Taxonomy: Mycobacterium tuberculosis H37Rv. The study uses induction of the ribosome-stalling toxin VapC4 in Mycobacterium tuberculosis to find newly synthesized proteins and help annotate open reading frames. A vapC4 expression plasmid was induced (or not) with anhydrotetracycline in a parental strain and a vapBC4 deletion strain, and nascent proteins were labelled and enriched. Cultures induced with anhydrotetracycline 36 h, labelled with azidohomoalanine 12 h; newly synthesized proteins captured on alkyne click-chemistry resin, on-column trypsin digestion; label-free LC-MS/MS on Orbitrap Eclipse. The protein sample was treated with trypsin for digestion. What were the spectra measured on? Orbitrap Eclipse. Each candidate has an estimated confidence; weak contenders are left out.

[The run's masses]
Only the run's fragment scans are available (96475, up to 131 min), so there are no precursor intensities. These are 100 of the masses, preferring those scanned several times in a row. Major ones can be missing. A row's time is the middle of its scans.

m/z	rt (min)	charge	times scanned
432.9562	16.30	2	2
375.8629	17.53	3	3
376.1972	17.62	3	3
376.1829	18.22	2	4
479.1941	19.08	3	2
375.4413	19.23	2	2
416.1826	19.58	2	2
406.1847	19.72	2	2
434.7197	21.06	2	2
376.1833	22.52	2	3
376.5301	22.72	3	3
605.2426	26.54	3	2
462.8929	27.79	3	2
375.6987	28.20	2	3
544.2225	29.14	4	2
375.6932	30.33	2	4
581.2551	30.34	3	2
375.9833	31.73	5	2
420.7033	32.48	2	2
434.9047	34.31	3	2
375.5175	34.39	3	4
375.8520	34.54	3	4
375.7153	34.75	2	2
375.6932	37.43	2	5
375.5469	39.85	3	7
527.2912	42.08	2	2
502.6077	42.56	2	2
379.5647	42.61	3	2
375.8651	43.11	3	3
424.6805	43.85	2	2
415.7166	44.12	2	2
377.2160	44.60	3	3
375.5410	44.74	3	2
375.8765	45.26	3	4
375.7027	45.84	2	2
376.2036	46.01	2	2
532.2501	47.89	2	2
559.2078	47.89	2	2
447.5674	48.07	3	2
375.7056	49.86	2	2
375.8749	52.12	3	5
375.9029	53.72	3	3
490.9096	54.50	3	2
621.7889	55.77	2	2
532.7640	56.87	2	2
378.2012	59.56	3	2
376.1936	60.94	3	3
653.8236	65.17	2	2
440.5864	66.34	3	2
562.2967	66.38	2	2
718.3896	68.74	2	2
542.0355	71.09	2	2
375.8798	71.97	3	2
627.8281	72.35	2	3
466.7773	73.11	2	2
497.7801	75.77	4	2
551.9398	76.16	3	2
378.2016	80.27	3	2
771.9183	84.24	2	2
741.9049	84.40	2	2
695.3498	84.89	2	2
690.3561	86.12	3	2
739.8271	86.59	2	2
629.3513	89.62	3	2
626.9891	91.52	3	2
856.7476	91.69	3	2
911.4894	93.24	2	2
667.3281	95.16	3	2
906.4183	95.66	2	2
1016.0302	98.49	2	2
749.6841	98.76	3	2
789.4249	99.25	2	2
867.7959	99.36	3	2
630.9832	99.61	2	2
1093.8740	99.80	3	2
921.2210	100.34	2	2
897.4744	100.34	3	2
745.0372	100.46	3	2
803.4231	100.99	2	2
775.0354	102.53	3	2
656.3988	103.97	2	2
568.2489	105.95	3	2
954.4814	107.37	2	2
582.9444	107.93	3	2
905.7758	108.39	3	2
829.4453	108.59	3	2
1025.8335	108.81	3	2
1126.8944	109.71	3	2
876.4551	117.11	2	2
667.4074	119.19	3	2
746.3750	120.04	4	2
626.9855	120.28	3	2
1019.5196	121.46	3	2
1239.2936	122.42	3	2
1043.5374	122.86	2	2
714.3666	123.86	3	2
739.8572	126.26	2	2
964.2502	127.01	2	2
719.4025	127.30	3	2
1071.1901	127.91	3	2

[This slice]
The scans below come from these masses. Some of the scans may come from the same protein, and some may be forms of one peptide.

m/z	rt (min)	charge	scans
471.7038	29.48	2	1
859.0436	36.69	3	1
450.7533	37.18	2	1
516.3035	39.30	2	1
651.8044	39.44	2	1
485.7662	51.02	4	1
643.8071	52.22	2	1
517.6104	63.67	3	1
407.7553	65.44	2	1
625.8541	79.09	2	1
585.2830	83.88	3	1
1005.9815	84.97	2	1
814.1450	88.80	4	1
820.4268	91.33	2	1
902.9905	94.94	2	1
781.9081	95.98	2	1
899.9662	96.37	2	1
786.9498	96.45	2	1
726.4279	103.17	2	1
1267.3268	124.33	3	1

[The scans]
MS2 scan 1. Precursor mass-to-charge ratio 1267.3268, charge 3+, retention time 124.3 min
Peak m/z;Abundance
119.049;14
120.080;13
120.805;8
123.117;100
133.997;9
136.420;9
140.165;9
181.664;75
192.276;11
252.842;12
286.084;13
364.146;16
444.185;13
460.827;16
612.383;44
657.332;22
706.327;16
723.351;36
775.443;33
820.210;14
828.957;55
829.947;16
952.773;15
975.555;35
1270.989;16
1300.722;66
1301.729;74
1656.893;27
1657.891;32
Rank 1: AFNYNLATSQPITFDTLFVPGTTPLDSIYPIVQR (confidence 60%)
From: Esterase Rv3036c (TB22.2, I6YF08), if the peptide is right
Peaks accounted for: {"612.38": "y5", "775.44": "y6", "975.56": "y8", "1300.72": "y11", "1656.89": "y15", "828.96": "y15²⁺", "723.35": "b6", "706.33": "b6-NH3", "120.08": "imm. F", "1301.73": "y11 M+1", "1657.89": "y15 M+1"}

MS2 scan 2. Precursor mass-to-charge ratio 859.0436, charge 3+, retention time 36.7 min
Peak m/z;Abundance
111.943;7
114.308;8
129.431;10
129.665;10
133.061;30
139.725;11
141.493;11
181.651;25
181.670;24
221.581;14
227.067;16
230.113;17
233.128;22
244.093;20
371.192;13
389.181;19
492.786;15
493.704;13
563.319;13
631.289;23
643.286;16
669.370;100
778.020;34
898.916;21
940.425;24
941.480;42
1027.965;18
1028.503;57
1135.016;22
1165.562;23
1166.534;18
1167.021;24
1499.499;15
Rank 1: DQPYQM(+15.99)DATSEQHSSGQPPQATR (confidence 90%)
From: Esterase Rv3036c (TB22.2, I6YF08)
Peaks accounted for: {"669.37": "y6", "941.48": "y9", "1028.50": "y10", "1165.56": "y11", "898.92": "y17²⁺", "1166.53": "y21²⁺", "778.02": "y21³⁺", "244.09": "b2", "227.07": "b2-NH3", "389.18": "int. QPY"}

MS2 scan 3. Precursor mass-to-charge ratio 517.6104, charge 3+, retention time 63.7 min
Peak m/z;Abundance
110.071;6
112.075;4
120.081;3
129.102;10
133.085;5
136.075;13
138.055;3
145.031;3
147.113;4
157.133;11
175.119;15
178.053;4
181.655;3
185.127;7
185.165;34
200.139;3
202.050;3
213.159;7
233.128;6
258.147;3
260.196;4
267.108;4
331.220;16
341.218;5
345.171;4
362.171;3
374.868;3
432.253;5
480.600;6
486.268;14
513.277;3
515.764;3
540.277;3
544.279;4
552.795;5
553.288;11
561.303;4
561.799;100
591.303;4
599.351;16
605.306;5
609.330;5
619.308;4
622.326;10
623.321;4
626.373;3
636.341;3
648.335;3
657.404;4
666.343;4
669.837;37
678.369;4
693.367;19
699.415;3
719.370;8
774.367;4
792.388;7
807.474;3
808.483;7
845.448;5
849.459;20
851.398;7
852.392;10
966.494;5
Rank 1: none found

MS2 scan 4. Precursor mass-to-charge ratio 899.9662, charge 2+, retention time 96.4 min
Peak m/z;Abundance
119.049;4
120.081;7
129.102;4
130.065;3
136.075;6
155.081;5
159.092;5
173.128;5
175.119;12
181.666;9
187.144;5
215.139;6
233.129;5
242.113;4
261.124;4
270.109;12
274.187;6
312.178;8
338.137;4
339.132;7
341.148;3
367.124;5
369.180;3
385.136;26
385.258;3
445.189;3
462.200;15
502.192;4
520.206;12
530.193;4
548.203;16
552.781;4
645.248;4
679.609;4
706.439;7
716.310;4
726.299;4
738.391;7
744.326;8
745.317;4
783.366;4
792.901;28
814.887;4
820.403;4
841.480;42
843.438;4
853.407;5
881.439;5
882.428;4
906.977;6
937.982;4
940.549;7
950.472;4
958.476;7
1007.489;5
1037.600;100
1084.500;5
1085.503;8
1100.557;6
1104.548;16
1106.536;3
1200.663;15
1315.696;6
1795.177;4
Rank 1: LTPGDDYPVPEVLEVR (confidence 99%)
From: DNA ligase A (ligA, P9WNV1)
Peaks accounted for: {"175.12": "y1", "274.19": "y2", "841.48": "y7", "940.55": "y8", "1037.60": "y9", "1200.66": "y10", "1315.70": "y11", "792.90": "y14²⁺", "215.14": "b2", "744.33": "b7-H2O", "187.14": "a2", "155.08": "int. PG", "233.13": "int. YP-CO", "261.12": "int. YP", "270.11": "int. PGD", "385.14": "int. PGDD", "548.20": "int. PGDDY", "136.08": "imm. Y"}

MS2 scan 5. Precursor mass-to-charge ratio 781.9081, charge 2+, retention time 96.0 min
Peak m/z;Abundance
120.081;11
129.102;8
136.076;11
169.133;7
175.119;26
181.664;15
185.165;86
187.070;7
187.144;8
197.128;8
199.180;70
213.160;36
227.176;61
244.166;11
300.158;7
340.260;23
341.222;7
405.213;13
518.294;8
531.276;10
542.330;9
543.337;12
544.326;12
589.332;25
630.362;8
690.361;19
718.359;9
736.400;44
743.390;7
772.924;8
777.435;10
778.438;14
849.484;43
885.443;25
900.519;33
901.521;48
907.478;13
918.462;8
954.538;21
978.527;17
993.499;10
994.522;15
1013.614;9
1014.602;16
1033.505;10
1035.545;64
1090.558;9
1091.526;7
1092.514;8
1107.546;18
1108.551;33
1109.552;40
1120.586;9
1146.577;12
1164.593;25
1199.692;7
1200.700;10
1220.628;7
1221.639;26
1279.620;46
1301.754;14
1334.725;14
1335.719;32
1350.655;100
Rank 1: VIADEGELFALTER (confidence 99%)
From: DNA ligase A (ligA, P9WNV1)
Peaks accounted for: {"175.12": "y1", "405.21": "y3", "518.29": "y4", "589.33": "y5", "736.40": "y6", "849.48": "y7", "978.53": "y8", "1035.55": "y9", "1164.59": "y10", "1279.62": "y11", "1350.66": "y12", "213.16": "b2", "1146.58": "y10-H2O", "185.17": "a2", "187.07": "int. AD", "300.16": "int. IAD", "120.08": "imm. F"}

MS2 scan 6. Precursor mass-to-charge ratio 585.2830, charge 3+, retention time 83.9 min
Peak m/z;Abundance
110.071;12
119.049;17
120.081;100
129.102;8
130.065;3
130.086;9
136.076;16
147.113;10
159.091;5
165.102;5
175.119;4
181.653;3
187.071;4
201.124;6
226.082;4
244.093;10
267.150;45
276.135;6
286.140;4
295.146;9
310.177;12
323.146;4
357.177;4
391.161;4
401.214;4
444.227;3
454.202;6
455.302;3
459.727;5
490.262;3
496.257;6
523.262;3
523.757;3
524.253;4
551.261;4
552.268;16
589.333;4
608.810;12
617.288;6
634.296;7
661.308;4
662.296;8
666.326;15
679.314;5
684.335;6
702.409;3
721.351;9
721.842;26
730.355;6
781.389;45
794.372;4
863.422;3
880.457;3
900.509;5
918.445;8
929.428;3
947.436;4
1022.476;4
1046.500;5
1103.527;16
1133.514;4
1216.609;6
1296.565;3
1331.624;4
Rank 1: FFQDLGGAHPSTWYK (confidence 99%)
From: Esterase Rv3036c (TB22.2, I6YF08)
Peaks accounted for: {"147.11": "y1", "310.18": "y2", "496.26": "y3", "684.34": "y5", "781.39": "y6", "918.45": "y7", "459.73": "y7²⁺", "1046.50": "y9", "523.76": "y9²⁺", "1103.53": "y10", "552.27": "y10²⁺", "1216.61": "y11", "608.81": "y11²⁺", "1331.62": "y12", "666.33": "y12²⁺", "730.36": "y13²⁺", "295.15": "b2", "129.10": "y1-H2O", "130.09": "y1-NH3", "721.35": "y13-H2O²⁺", "721.84": "y13-NH3²⁺", "634.30": "b5-NH3", "267.15": "a2", "244.09": "int. QD", "276.14": "int. FQ", "286.14": "int. DLG", "323.15": "int. GGAH", "357.18": "int. QDL", "391.16": "int. FQD", "110.07": "imm. H", "120.08": "imm. F", "136.08": "imm. Y", "159.09": "imm. W"}

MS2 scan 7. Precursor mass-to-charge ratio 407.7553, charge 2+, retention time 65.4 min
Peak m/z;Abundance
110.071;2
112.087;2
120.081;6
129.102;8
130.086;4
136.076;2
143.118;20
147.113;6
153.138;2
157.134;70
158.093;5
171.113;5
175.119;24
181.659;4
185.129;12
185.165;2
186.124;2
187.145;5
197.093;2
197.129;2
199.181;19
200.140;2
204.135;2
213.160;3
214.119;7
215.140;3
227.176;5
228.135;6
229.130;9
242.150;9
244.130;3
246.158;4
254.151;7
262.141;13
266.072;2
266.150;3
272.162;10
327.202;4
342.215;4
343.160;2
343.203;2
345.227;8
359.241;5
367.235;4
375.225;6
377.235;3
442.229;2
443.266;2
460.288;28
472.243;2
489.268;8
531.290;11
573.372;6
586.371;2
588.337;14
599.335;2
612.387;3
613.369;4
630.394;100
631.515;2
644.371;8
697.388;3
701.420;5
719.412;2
Rank 1: LLVNLDK (confidence 99%)
From: DNA ligase A (ligA, P9WNV1)
Peaks accounted for: {"147.11": "y1", "262.14": "y2", "375.23": "y3", "489.27": "y4", "588.34": "y5", "701.42": "y6", "227.18": "b2", "129.10": "y1-H2O", "130.09": "y1-NH3", "244.13": "y2-H2O", "472.24": "y4-NH3", "199.18": "a2"}

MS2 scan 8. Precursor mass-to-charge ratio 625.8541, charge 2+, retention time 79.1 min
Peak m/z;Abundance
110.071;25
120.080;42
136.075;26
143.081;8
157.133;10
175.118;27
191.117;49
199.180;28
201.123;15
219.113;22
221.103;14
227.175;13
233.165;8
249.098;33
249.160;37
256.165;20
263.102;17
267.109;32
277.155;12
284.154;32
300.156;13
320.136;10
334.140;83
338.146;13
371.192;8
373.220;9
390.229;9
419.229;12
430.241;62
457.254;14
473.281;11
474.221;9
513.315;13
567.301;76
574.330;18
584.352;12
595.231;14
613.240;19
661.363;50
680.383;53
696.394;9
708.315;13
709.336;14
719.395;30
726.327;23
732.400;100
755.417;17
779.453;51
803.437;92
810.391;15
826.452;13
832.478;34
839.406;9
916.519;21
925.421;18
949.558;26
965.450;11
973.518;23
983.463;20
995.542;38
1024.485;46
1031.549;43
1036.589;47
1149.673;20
Rank 1: AAIYLDSSAIVK (confidence 90%)
From: Ribonuclease VapC46 (vapC46, O50411)
Peaks accounted for: {"719.40": "y7", "832.48": "y8", "995.54": "y9", "143.08": "b2", "256.17": "b3", "419.23": "b4", "136.08": "imm. Y"}
Probable co-eluting peptide: EHAM(+15.99)GAILSGIVLHGPTR (3+, m/z 625.67): y1 175.12, b2 267.11, b3 338.15, y3 373.22, y4 430.24, y5 567.30, b6 613.24, y6 680.38, b7 726.33, y7 779.45, b8 839.41, y9 949.56, b10 983.46, y10 1036.59, y11 1149.67

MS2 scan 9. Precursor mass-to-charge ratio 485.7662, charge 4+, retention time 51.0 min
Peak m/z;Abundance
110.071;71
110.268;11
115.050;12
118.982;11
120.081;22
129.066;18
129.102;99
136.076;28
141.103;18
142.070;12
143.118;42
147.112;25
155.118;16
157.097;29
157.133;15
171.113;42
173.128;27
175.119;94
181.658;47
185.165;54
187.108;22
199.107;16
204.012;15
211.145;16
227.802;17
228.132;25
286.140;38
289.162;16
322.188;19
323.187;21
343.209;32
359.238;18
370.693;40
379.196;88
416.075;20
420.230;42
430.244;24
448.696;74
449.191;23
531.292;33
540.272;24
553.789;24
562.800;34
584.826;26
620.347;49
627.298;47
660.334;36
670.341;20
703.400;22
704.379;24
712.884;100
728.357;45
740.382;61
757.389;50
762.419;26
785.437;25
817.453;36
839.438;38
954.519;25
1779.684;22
Rank 1: VAGSTVGQATLHNASEIKR with an M+1 precursor (confidence 99%)
From: DNA ligase A (ligA, P9WNV1)
Peaks accounted for: {"175.12": "y1", "817.45": "y7", "954.52": "y8", "584.83": "y10²⁺", "620.35": "y11²⁺", "712.88": "y13²⁺", "762.42": "y14²⁺", "171.11": "b2", "228.13": "b3", "143.12": "a2", "110.07": "imm. H"}

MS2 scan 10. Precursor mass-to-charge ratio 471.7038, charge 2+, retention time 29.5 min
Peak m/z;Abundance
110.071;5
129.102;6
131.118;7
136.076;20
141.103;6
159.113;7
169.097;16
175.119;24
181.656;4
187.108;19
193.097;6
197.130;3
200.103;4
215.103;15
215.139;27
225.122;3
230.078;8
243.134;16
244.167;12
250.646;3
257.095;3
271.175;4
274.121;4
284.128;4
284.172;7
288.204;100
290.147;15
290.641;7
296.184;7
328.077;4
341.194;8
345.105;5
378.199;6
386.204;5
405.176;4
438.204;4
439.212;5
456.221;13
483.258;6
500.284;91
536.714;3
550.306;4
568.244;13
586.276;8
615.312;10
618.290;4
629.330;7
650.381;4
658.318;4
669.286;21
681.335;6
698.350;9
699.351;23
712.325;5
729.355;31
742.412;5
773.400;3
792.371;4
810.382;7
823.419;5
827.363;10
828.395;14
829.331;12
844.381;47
Rank 1: LC(+57.02)TYDDR (confidence 90%)
From: Ribonuclease VapC46 (vapC46, O50411)
Peaks accounted for: {"175.12": "y1", "290.15": "y2", "405.18": "y3", "568.24": "y4", "669.29": "y5", "829.33": "y6", "274.12": "b2", "136.08": "imm. Y"}
Probable co-eluting peptide: VDNDPDIR (2+, m/z 472.23): b2 215.10, y2 288.20, y4 500.28, y5 615.31, y6 729.36, y7 844.38

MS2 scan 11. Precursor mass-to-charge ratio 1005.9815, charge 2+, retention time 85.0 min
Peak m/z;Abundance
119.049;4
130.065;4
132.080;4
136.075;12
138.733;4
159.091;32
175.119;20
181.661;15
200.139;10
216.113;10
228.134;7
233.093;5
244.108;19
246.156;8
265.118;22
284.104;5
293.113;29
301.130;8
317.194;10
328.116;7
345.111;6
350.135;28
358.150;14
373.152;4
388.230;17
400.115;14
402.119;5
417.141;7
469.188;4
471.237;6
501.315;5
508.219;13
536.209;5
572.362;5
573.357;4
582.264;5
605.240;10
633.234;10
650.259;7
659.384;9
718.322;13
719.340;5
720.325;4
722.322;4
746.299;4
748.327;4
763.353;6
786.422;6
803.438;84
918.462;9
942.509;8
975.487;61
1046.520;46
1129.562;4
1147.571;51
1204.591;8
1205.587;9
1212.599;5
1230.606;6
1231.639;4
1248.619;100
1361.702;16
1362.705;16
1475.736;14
Rank 1: YEGWNITTAGDGSSAIAAAR (confidence 99%)
From: Probable transcriptional regulatory protein TcrX (tcrX, O69730)
Peaks accounted for: {"175.12": "y1", "246.16": "y2", "317.19": "y3", "388.23": "y4", "501.32": "y5", "659.38": "y7", "803.44": "y9", "918.46": "y10", "975.49": "y11", "1046.52": "y12", "1147.57": "y13", "1248.62": "y14", "1361.70": "y15", "1475.74": "y16", "293.11": "b2", "350.14": "b3", "536.21": "b4", "650.26": "b5", "1129.56": "y13-H2O", "1230.61": "y14-H2O", "633.23": "b5-NH3", "265.12": "a2", "508.22": "a4", "200.14": "int. NI-CO", "216.11": "int. GW-CO", "228.13": "int. NI", "244.11": "int. GW", "301.13": "int. WN", "358.15": "int. GWN", "373.15": "int. EGW", "471.24": "int. GWNI", "136.08": "imm. Y", "159.09": "imm. W", "1362.71": "y15 M+1"}

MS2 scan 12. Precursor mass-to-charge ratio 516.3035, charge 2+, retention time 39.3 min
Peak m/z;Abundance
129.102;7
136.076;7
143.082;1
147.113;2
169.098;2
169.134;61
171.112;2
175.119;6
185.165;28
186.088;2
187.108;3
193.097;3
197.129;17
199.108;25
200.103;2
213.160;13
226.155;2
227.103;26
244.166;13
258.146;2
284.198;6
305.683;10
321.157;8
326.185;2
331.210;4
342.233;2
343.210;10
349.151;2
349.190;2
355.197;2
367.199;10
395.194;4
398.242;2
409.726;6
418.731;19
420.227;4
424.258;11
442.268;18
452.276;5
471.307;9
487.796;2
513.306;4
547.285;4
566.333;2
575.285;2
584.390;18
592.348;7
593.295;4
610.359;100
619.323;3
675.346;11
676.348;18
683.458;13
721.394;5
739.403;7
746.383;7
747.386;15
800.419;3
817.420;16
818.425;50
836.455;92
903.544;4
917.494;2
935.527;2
Rank 1: GAGYVLKPAR (confidence 90%)
From: Probable transcriptional regulatory protein TcrX (tcrX, O69730)
Peaks accounted for: {"175.12": "y1", "343.21": "y3", "471.31": "y4", "584.39": "y5", "683.46": "y6", "342.23": "y6²⁺", "903.54": "y8", "452.28": "y8²⁺", "487.80": "y9²⁺", "186.09": "b3", "349.15": "b4", "326.19": "y3-NH3", "321.16": "a4", "136.08": "imm. Y"}
Probable co-eluting peptide: LVAAGASEVGR (2+, m/z 515.29): b2 213.16, b3 284.20, y3 331.21, y5 547.29, y7 675.35, y8 746.38, y9 817.42

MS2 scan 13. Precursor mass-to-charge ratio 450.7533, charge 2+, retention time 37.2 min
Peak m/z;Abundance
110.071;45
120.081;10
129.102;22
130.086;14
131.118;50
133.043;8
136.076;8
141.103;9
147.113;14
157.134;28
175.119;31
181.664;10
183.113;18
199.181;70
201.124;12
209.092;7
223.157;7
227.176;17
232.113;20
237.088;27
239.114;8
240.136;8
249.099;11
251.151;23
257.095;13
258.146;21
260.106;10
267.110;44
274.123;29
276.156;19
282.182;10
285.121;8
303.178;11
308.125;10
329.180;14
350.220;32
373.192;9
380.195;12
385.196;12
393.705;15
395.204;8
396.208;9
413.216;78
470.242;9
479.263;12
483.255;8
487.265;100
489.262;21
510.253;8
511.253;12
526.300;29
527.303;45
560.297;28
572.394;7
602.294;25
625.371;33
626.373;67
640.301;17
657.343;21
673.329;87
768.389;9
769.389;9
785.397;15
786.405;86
Rank 1: LLADGPASR with an M+1 precursor (confidence 99%)
From: DNA ligase A (ligA, P9WNV1)
Peaks accounted for: {"175.12": "y1", "487.27": "y5", "602.29": "y6", "673.33": "y7", "786.41": "y8", "393.71": "y8²⁺", "227.18": "b2", "413.22": "y4-NH3", "470.24": "y5-NH3", "768.39": "y8-H2O", "769.39": "y8-NH3", "385.20": "y8-NH3²⁺", "199.18": "a2"}

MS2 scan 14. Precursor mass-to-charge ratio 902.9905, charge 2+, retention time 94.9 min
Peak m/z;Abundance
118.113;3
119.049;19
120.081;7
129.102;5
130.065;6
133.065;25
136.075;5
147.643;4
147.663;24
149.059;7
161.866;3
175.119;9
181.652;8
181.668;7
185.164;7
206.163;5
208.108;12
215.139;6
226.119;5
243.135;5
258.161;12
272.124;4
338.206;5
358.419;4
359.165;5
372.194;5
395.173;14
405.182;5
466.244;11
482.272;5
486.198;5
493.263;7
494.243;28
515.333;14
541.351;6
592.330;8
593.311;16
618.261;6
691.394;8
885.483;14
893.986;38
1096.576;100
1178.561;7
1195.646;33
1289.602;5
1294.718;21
Rank 1: QPWVVVPNPTGDQLVR (confidence 90%)
From: Probable integral membrane cytochrome D ubiquinol oxidase (Subunit I) CydA (Cytochrome BD-I oxidase subunit I) (cydA, L7N662)
Peaks accounted for: {"175.12": "y1", "515.33": "y4", "885.48": "y8", "1096.58": "y10", "1195.65": "y11", "1294.72": "y12", "226.12": "b2", "208.11": "b2-H2O", "395.17": "b3-NH3", "494.24": "b4-NH3", "592.33": "b5-H2O", "593.31": "b5-NH3", "691.39": "b6-H2O", "893.99": "precursor-H2O²⁺"}

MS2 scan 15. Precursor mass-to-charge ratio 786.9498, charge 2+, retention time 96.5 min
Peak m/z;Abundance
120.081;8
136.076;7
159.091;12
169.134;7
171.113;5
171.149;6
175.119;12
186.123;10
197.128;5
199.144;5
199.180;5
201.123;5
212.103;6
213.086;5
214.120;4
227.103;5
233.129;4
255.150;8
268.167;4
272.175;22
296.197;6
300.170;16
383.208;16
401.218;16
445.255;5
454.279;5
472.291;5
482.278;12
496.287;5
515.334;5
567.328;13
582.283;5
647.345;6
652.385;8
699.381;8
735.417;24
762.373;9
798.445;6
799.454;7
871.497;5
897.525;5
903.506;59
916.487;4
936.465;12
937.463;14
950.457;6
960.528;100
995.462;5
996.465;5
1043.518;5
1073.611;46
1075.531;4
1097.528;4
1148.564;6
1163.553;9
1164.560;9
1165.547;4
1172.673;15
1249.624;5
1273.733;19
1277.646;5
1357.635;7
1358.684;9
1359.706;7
Rank 1: WLTVLGPAPAPPTPR (confidence 99%)
From: Probable glutamine-binding lipoprotein GlnH (GLNBP) (glnH, P96257)
Peaks accounted for: {"175.12": "y1", "272.18": "y2", "567.33": "y5", "735.42": "y7", "903.51": "y9", "960.53": "y10", "1073.61": "y11", "1172.67": "y12", "1273.73": "y13", "300.17": "b2", "401.22": "b3", "255.15": "y2-NH3", "383.21": "b3-H2O", "482.28": "b4-H2O", "652.39": "b6-H2O", "171.11": "int. LG", "201.12": "int. TV", "268.17": "int. LGP", "159.09": "imm. W"}

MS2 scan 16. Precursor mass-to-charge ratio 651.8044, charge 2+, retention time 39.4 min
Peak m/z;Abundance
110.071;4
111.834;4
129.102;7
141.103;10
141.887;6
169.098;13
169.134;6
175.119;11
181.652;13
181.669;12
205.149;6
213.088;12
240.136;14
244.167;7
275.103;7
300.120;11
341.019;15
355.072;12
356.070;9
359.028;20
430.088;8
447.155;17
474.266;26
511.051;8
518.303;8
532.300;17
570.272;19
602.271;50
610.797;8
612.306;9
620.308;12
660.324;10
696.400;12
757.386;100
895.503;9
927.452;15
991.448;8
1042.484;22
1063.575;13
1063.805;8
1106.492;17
Rank 1: VPDSM(+15.99)PADAVER (confidence 99%)
From: Possible muconolactone isomerase (Rv0316, O07243)
Peaks accounted for: {"175.12": "y1", "474.27": "y4", "660.32": "y6", "757.39": "y7", "991.45": "y9", "1106.49": "y10", "602.27": "y11²⁺", "927.45": "y9-CH4SO", "1042.48": "y10-CH4SO", "570.27": "y11-CH4SO²⁺", "169.13": "a2", "300.12": "int. PDS", "447.16": "int. PDSM(+15.99)"}

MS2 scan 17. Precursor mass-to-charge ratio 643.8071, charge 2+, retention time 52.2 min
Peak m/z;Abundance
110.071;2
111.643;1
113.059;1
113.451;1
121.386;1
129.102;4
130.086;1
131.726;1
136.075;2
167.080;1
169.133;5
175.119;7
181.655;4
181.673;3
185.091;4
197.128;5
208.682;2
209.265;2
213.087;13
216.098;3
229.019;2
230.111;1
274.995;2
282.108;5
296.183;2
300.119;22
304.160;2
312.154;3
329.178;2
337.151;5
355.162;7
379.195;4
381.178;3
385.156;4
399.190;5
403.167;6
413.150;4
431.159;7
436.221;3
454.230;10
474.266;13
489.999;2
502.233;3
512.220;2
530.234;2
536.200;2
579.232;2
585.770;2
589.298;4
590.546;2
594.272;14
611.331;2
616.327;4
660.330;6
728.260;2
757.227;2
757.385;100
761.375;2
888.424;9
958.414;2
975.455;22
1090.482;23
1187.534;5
Relative to scan 16, this peptide measures about 15.99 Da lighter. Recurring here: that scan's y1, y4, y6 and y7. Shifted by that mass, divided by the ion's charge: that scan's y9 to 975.46, y10 to 1090.48, y11²⁺ to 594.27.
Rank 1: VPDSMPADAVER (confidence 99%)
From: Possible muconolactone isomerase (Rv0316, O07243)
Peaks accounted for: {"175.12": "y1", "304.16": "y2", "474.27": "y4", "589.30": "y5", "660.33": "y6", "757.39": "y7", "379.20": "y7²⁺", "888.42": "y8", "975.46": "y9", "1090.48": "y10", "1187.53": "y11", "594.27": "y11²⁺", "197.13": "b2", "312.15": "b3", "399.19": "b4", "381.18": "b4-H2O", "512.22": "b5-H2O", "169.13": "a2", "185.09": "int. PD-CO", "213.09": "int. PD", "282.11": "int. PDS-H2O", "300.12": "int. PDS", "355.16": "int. PADA", "431.16": "int. PDSM", "454.23": "int. PADAV"}

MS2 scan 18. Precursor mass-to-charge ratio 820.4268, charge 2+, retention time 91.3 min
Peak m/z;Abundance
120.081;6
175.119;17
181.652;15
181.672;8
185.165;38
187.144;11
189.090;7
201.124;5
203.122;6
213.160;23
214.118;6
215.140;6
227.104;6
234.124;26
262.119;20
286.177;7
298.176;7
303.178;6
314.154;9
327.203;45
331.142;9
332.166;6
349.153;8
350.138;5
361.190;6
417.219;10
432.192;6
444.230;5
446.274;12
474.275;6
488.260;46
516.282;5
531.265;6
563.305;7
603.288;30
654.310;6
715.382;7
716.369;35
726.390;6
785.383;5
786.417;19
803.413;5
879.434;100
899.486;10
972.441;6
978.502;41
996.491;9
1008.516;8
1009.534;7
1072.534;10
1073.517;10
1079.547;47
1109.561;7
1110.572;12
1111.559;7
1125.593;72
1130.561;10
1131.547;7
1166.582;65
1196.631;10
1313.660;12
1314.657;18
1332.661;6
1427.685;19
Rank 1: LVNFSTVYLDANQR (confidence 99%)
From: Probable glutamine-binding lipoprotein GlnH (GLNBP) (glnH, P96257)
Peaks accounted for: {"175.12": "y1", "303.18": "y2", "417.22": "y3", "488.26": "y4", "603.29": "y5", "716.37": "y6", "879.43": "y7", "978.50": "y8", "1079.55": "y9", "1166.58": "y10", "1313.66": "y11", "1427.69": "y12", "213.16": "b2", "327.20": "b3", "474.28": "b4", "185.17": "a2", "446.27": "a4", "201.12": "int. TV", "214.12": "int. VN", "234.12": "int. NF-CO", "262.12": "int. NF", "331.14": "int. NFS-H2O", "349.15": "int. NFS", "361.19": "int. VNF", "120.08": "imm. F", "1314.66": "y11 M+1"}

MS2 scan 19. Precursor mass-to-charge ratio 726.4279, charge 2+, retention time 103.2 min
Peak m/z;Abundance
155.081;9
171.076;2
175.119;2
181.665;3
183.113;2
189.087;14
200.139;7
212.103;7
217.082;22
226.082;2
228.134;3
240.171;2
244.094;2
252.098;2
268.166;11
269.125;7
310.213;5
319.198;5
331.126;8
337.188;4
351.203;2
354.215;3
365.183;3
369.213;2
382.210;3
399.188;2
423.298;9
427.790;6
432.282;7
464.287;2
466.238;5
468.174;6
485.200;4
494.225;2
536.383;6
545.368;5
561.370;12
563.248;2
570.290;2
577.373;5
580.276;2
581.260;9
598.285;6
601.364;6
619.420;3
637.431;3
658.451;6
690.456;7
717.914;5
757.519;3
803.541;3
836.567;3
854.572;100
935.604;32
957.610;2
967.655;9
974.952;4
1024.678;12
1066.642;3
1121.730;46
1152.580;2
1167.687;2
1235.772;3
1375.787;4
Rank 1: SENPGLPVLLLTAK (confidence 99%)
From: Probable transcriptional regulatory protein TcrX (tcrX, O69730)
Peaks accounted for: {"319.20": "y3", "432.28": "y4", "545.37": "y5", "658.45": "y6", "757.52": "y7", "854.57": "y8", "427.79": "y8²⁺", "967.66": "y9", "1024.68": "y10", "1121.73": "y11", "561.37": "y11²⁺", "1235.77": "y12", "217.08": "b2", "331.13": "b3", "485.20": "b5", "598.29": "b6", "200.14": "y2-H2O", "836.57": "y8-H2O", "468.17": "b5-NH3", "580.28": "b6-H2O", "581.26": "b6-NH3", "189.09": "a2", "570.29": "a6", "717.91": "precursor-NH3²⁺", "155.08": "int. PG", "212.10": "int. NP", "226.08": "int. EN-H2O", "244.09": "int. EN", "268.17": "int. PGL", "269.13": "int. NPG", "310.21": "int. LPV", "382.21": "int. NPGL", "423.30": "int. LPVL", "464.29": "int. PGLPV", "536.38": "int. PVLLL", "577.37": "int. PGLPVL", "637.43": "int. PVLLLT"}

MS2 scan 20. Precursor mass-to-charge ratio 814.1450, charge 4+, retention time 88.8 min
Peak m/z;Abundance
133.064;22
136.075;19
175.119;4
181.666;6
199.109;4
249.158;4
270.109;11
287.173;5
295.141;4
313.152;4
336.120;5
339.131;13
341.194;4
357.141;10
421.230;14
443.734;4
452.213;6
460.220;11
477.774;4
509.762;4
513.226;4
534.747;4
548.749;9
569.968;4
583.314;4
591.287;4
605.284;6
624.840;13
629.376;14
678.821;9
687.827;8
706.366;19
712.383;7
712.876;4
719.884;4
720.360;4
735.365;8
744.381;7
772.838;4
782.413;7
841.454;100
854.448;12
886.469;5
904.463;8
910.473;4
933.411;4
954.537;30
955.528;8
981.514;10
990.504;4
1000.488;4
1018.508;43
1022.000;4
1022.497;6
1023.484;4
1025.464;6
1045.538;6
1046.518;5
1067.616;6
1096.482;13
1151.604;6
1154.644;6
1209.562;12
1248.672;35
Rank 1: unknown
Several fragments fit a peptide of similar m/z: AIAHQANPTNPGDSLLPDVQNLR (3+, m/z 814.43): y1 175.12, y5 629.38, b7 706.37, y7 841.45, b9 904.46, y8 954.54, b10 1018.51, y9 1067.62

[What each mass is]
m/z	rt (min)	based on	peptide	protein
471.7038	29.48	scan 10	LC(+57.02)TYDDR	vapC46
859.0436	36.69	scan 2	DQPYQM(+15.99)DATSEQHSSGQPPQATR	TB22.2
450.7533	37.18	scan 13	LLADGPASR with an M+1 precursor	ligA
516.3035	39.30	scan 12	GAGYVLKPAR	tcrX
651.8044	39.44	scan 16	VPDSM(+15.99)PADAVER	Possible muconolactone isomerase (O07243)
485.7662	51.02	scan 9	VAGSTVGQATLHNASEIKR with an M+1 precursor	ligA
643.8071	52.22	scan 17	VPDSMPADAVER	Possible muconolactone isomerase (O07243)
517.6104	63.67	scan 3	unknown	-
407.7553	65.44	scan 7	LLVNLDK	ligA
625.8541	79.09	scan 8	AAIYLDSSAIVK	vapC46
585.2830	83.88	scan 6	FFQDLGGAHPSTWYK	TB22.2
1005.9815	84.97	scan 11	YEGWNITTAGDGSSAIAAAR	tcrX
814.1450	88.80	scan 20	unknown	-
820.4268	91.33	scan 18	LVNFSTVYLDANQR	glnH
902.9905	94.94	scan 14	QPWVVVPNPTGDQLVR	cydA
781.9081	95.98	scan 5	VIADEGELFALTER	ligA
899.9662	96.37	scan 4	LTPGDDYPVPEVLEVR	ligA
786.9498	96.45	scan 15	WLTVLGPAPAPPTPR	glnH
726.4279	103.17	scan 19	SENPGLPVLLLTAK	tcrX
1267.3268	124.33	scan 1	AFNYNLATSQPITFDTLFVPGTTPLDSIYPIVQR (uncertain)	TB22.2, if the peptide is right

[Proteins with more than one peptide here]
- Scans 2 and 6: 2 peptides of Esterase Rv3036c (TB22.2, I6YF08). These scans cover residues 87-109 and 115-129 of its 227 residues. Scan 1 may belong here too.
- Scans 4, 5, 7, 9 and 13: 5 peptides of DNA ligase A (ligA, P9WNV1). These scans cover residues 167-182, 358-376, 478-491, 513-519 and 682-690 of its 691 residues.
- Scans 8 and 10: 2 peptides of Ribonuclease VapC46 (vapC46, O50411). These scans cover residues 2-13 and 108-114 of its 130 residues.
- Scans 11, 12 and 19: 3 peptides of Probable transcriptional regulatory protein TcrX (tcrX, O69730). These scans cover residues 30-49, 76-89 and 225-234 of its 234 residues.
- Scans 15 and 18: 2 peptides of Probable glutamine-binding lipoprotein GlnH (GLNBP) (glnH, P96257). These scans cover residues 172-185 and 311-325 of its 328 residues.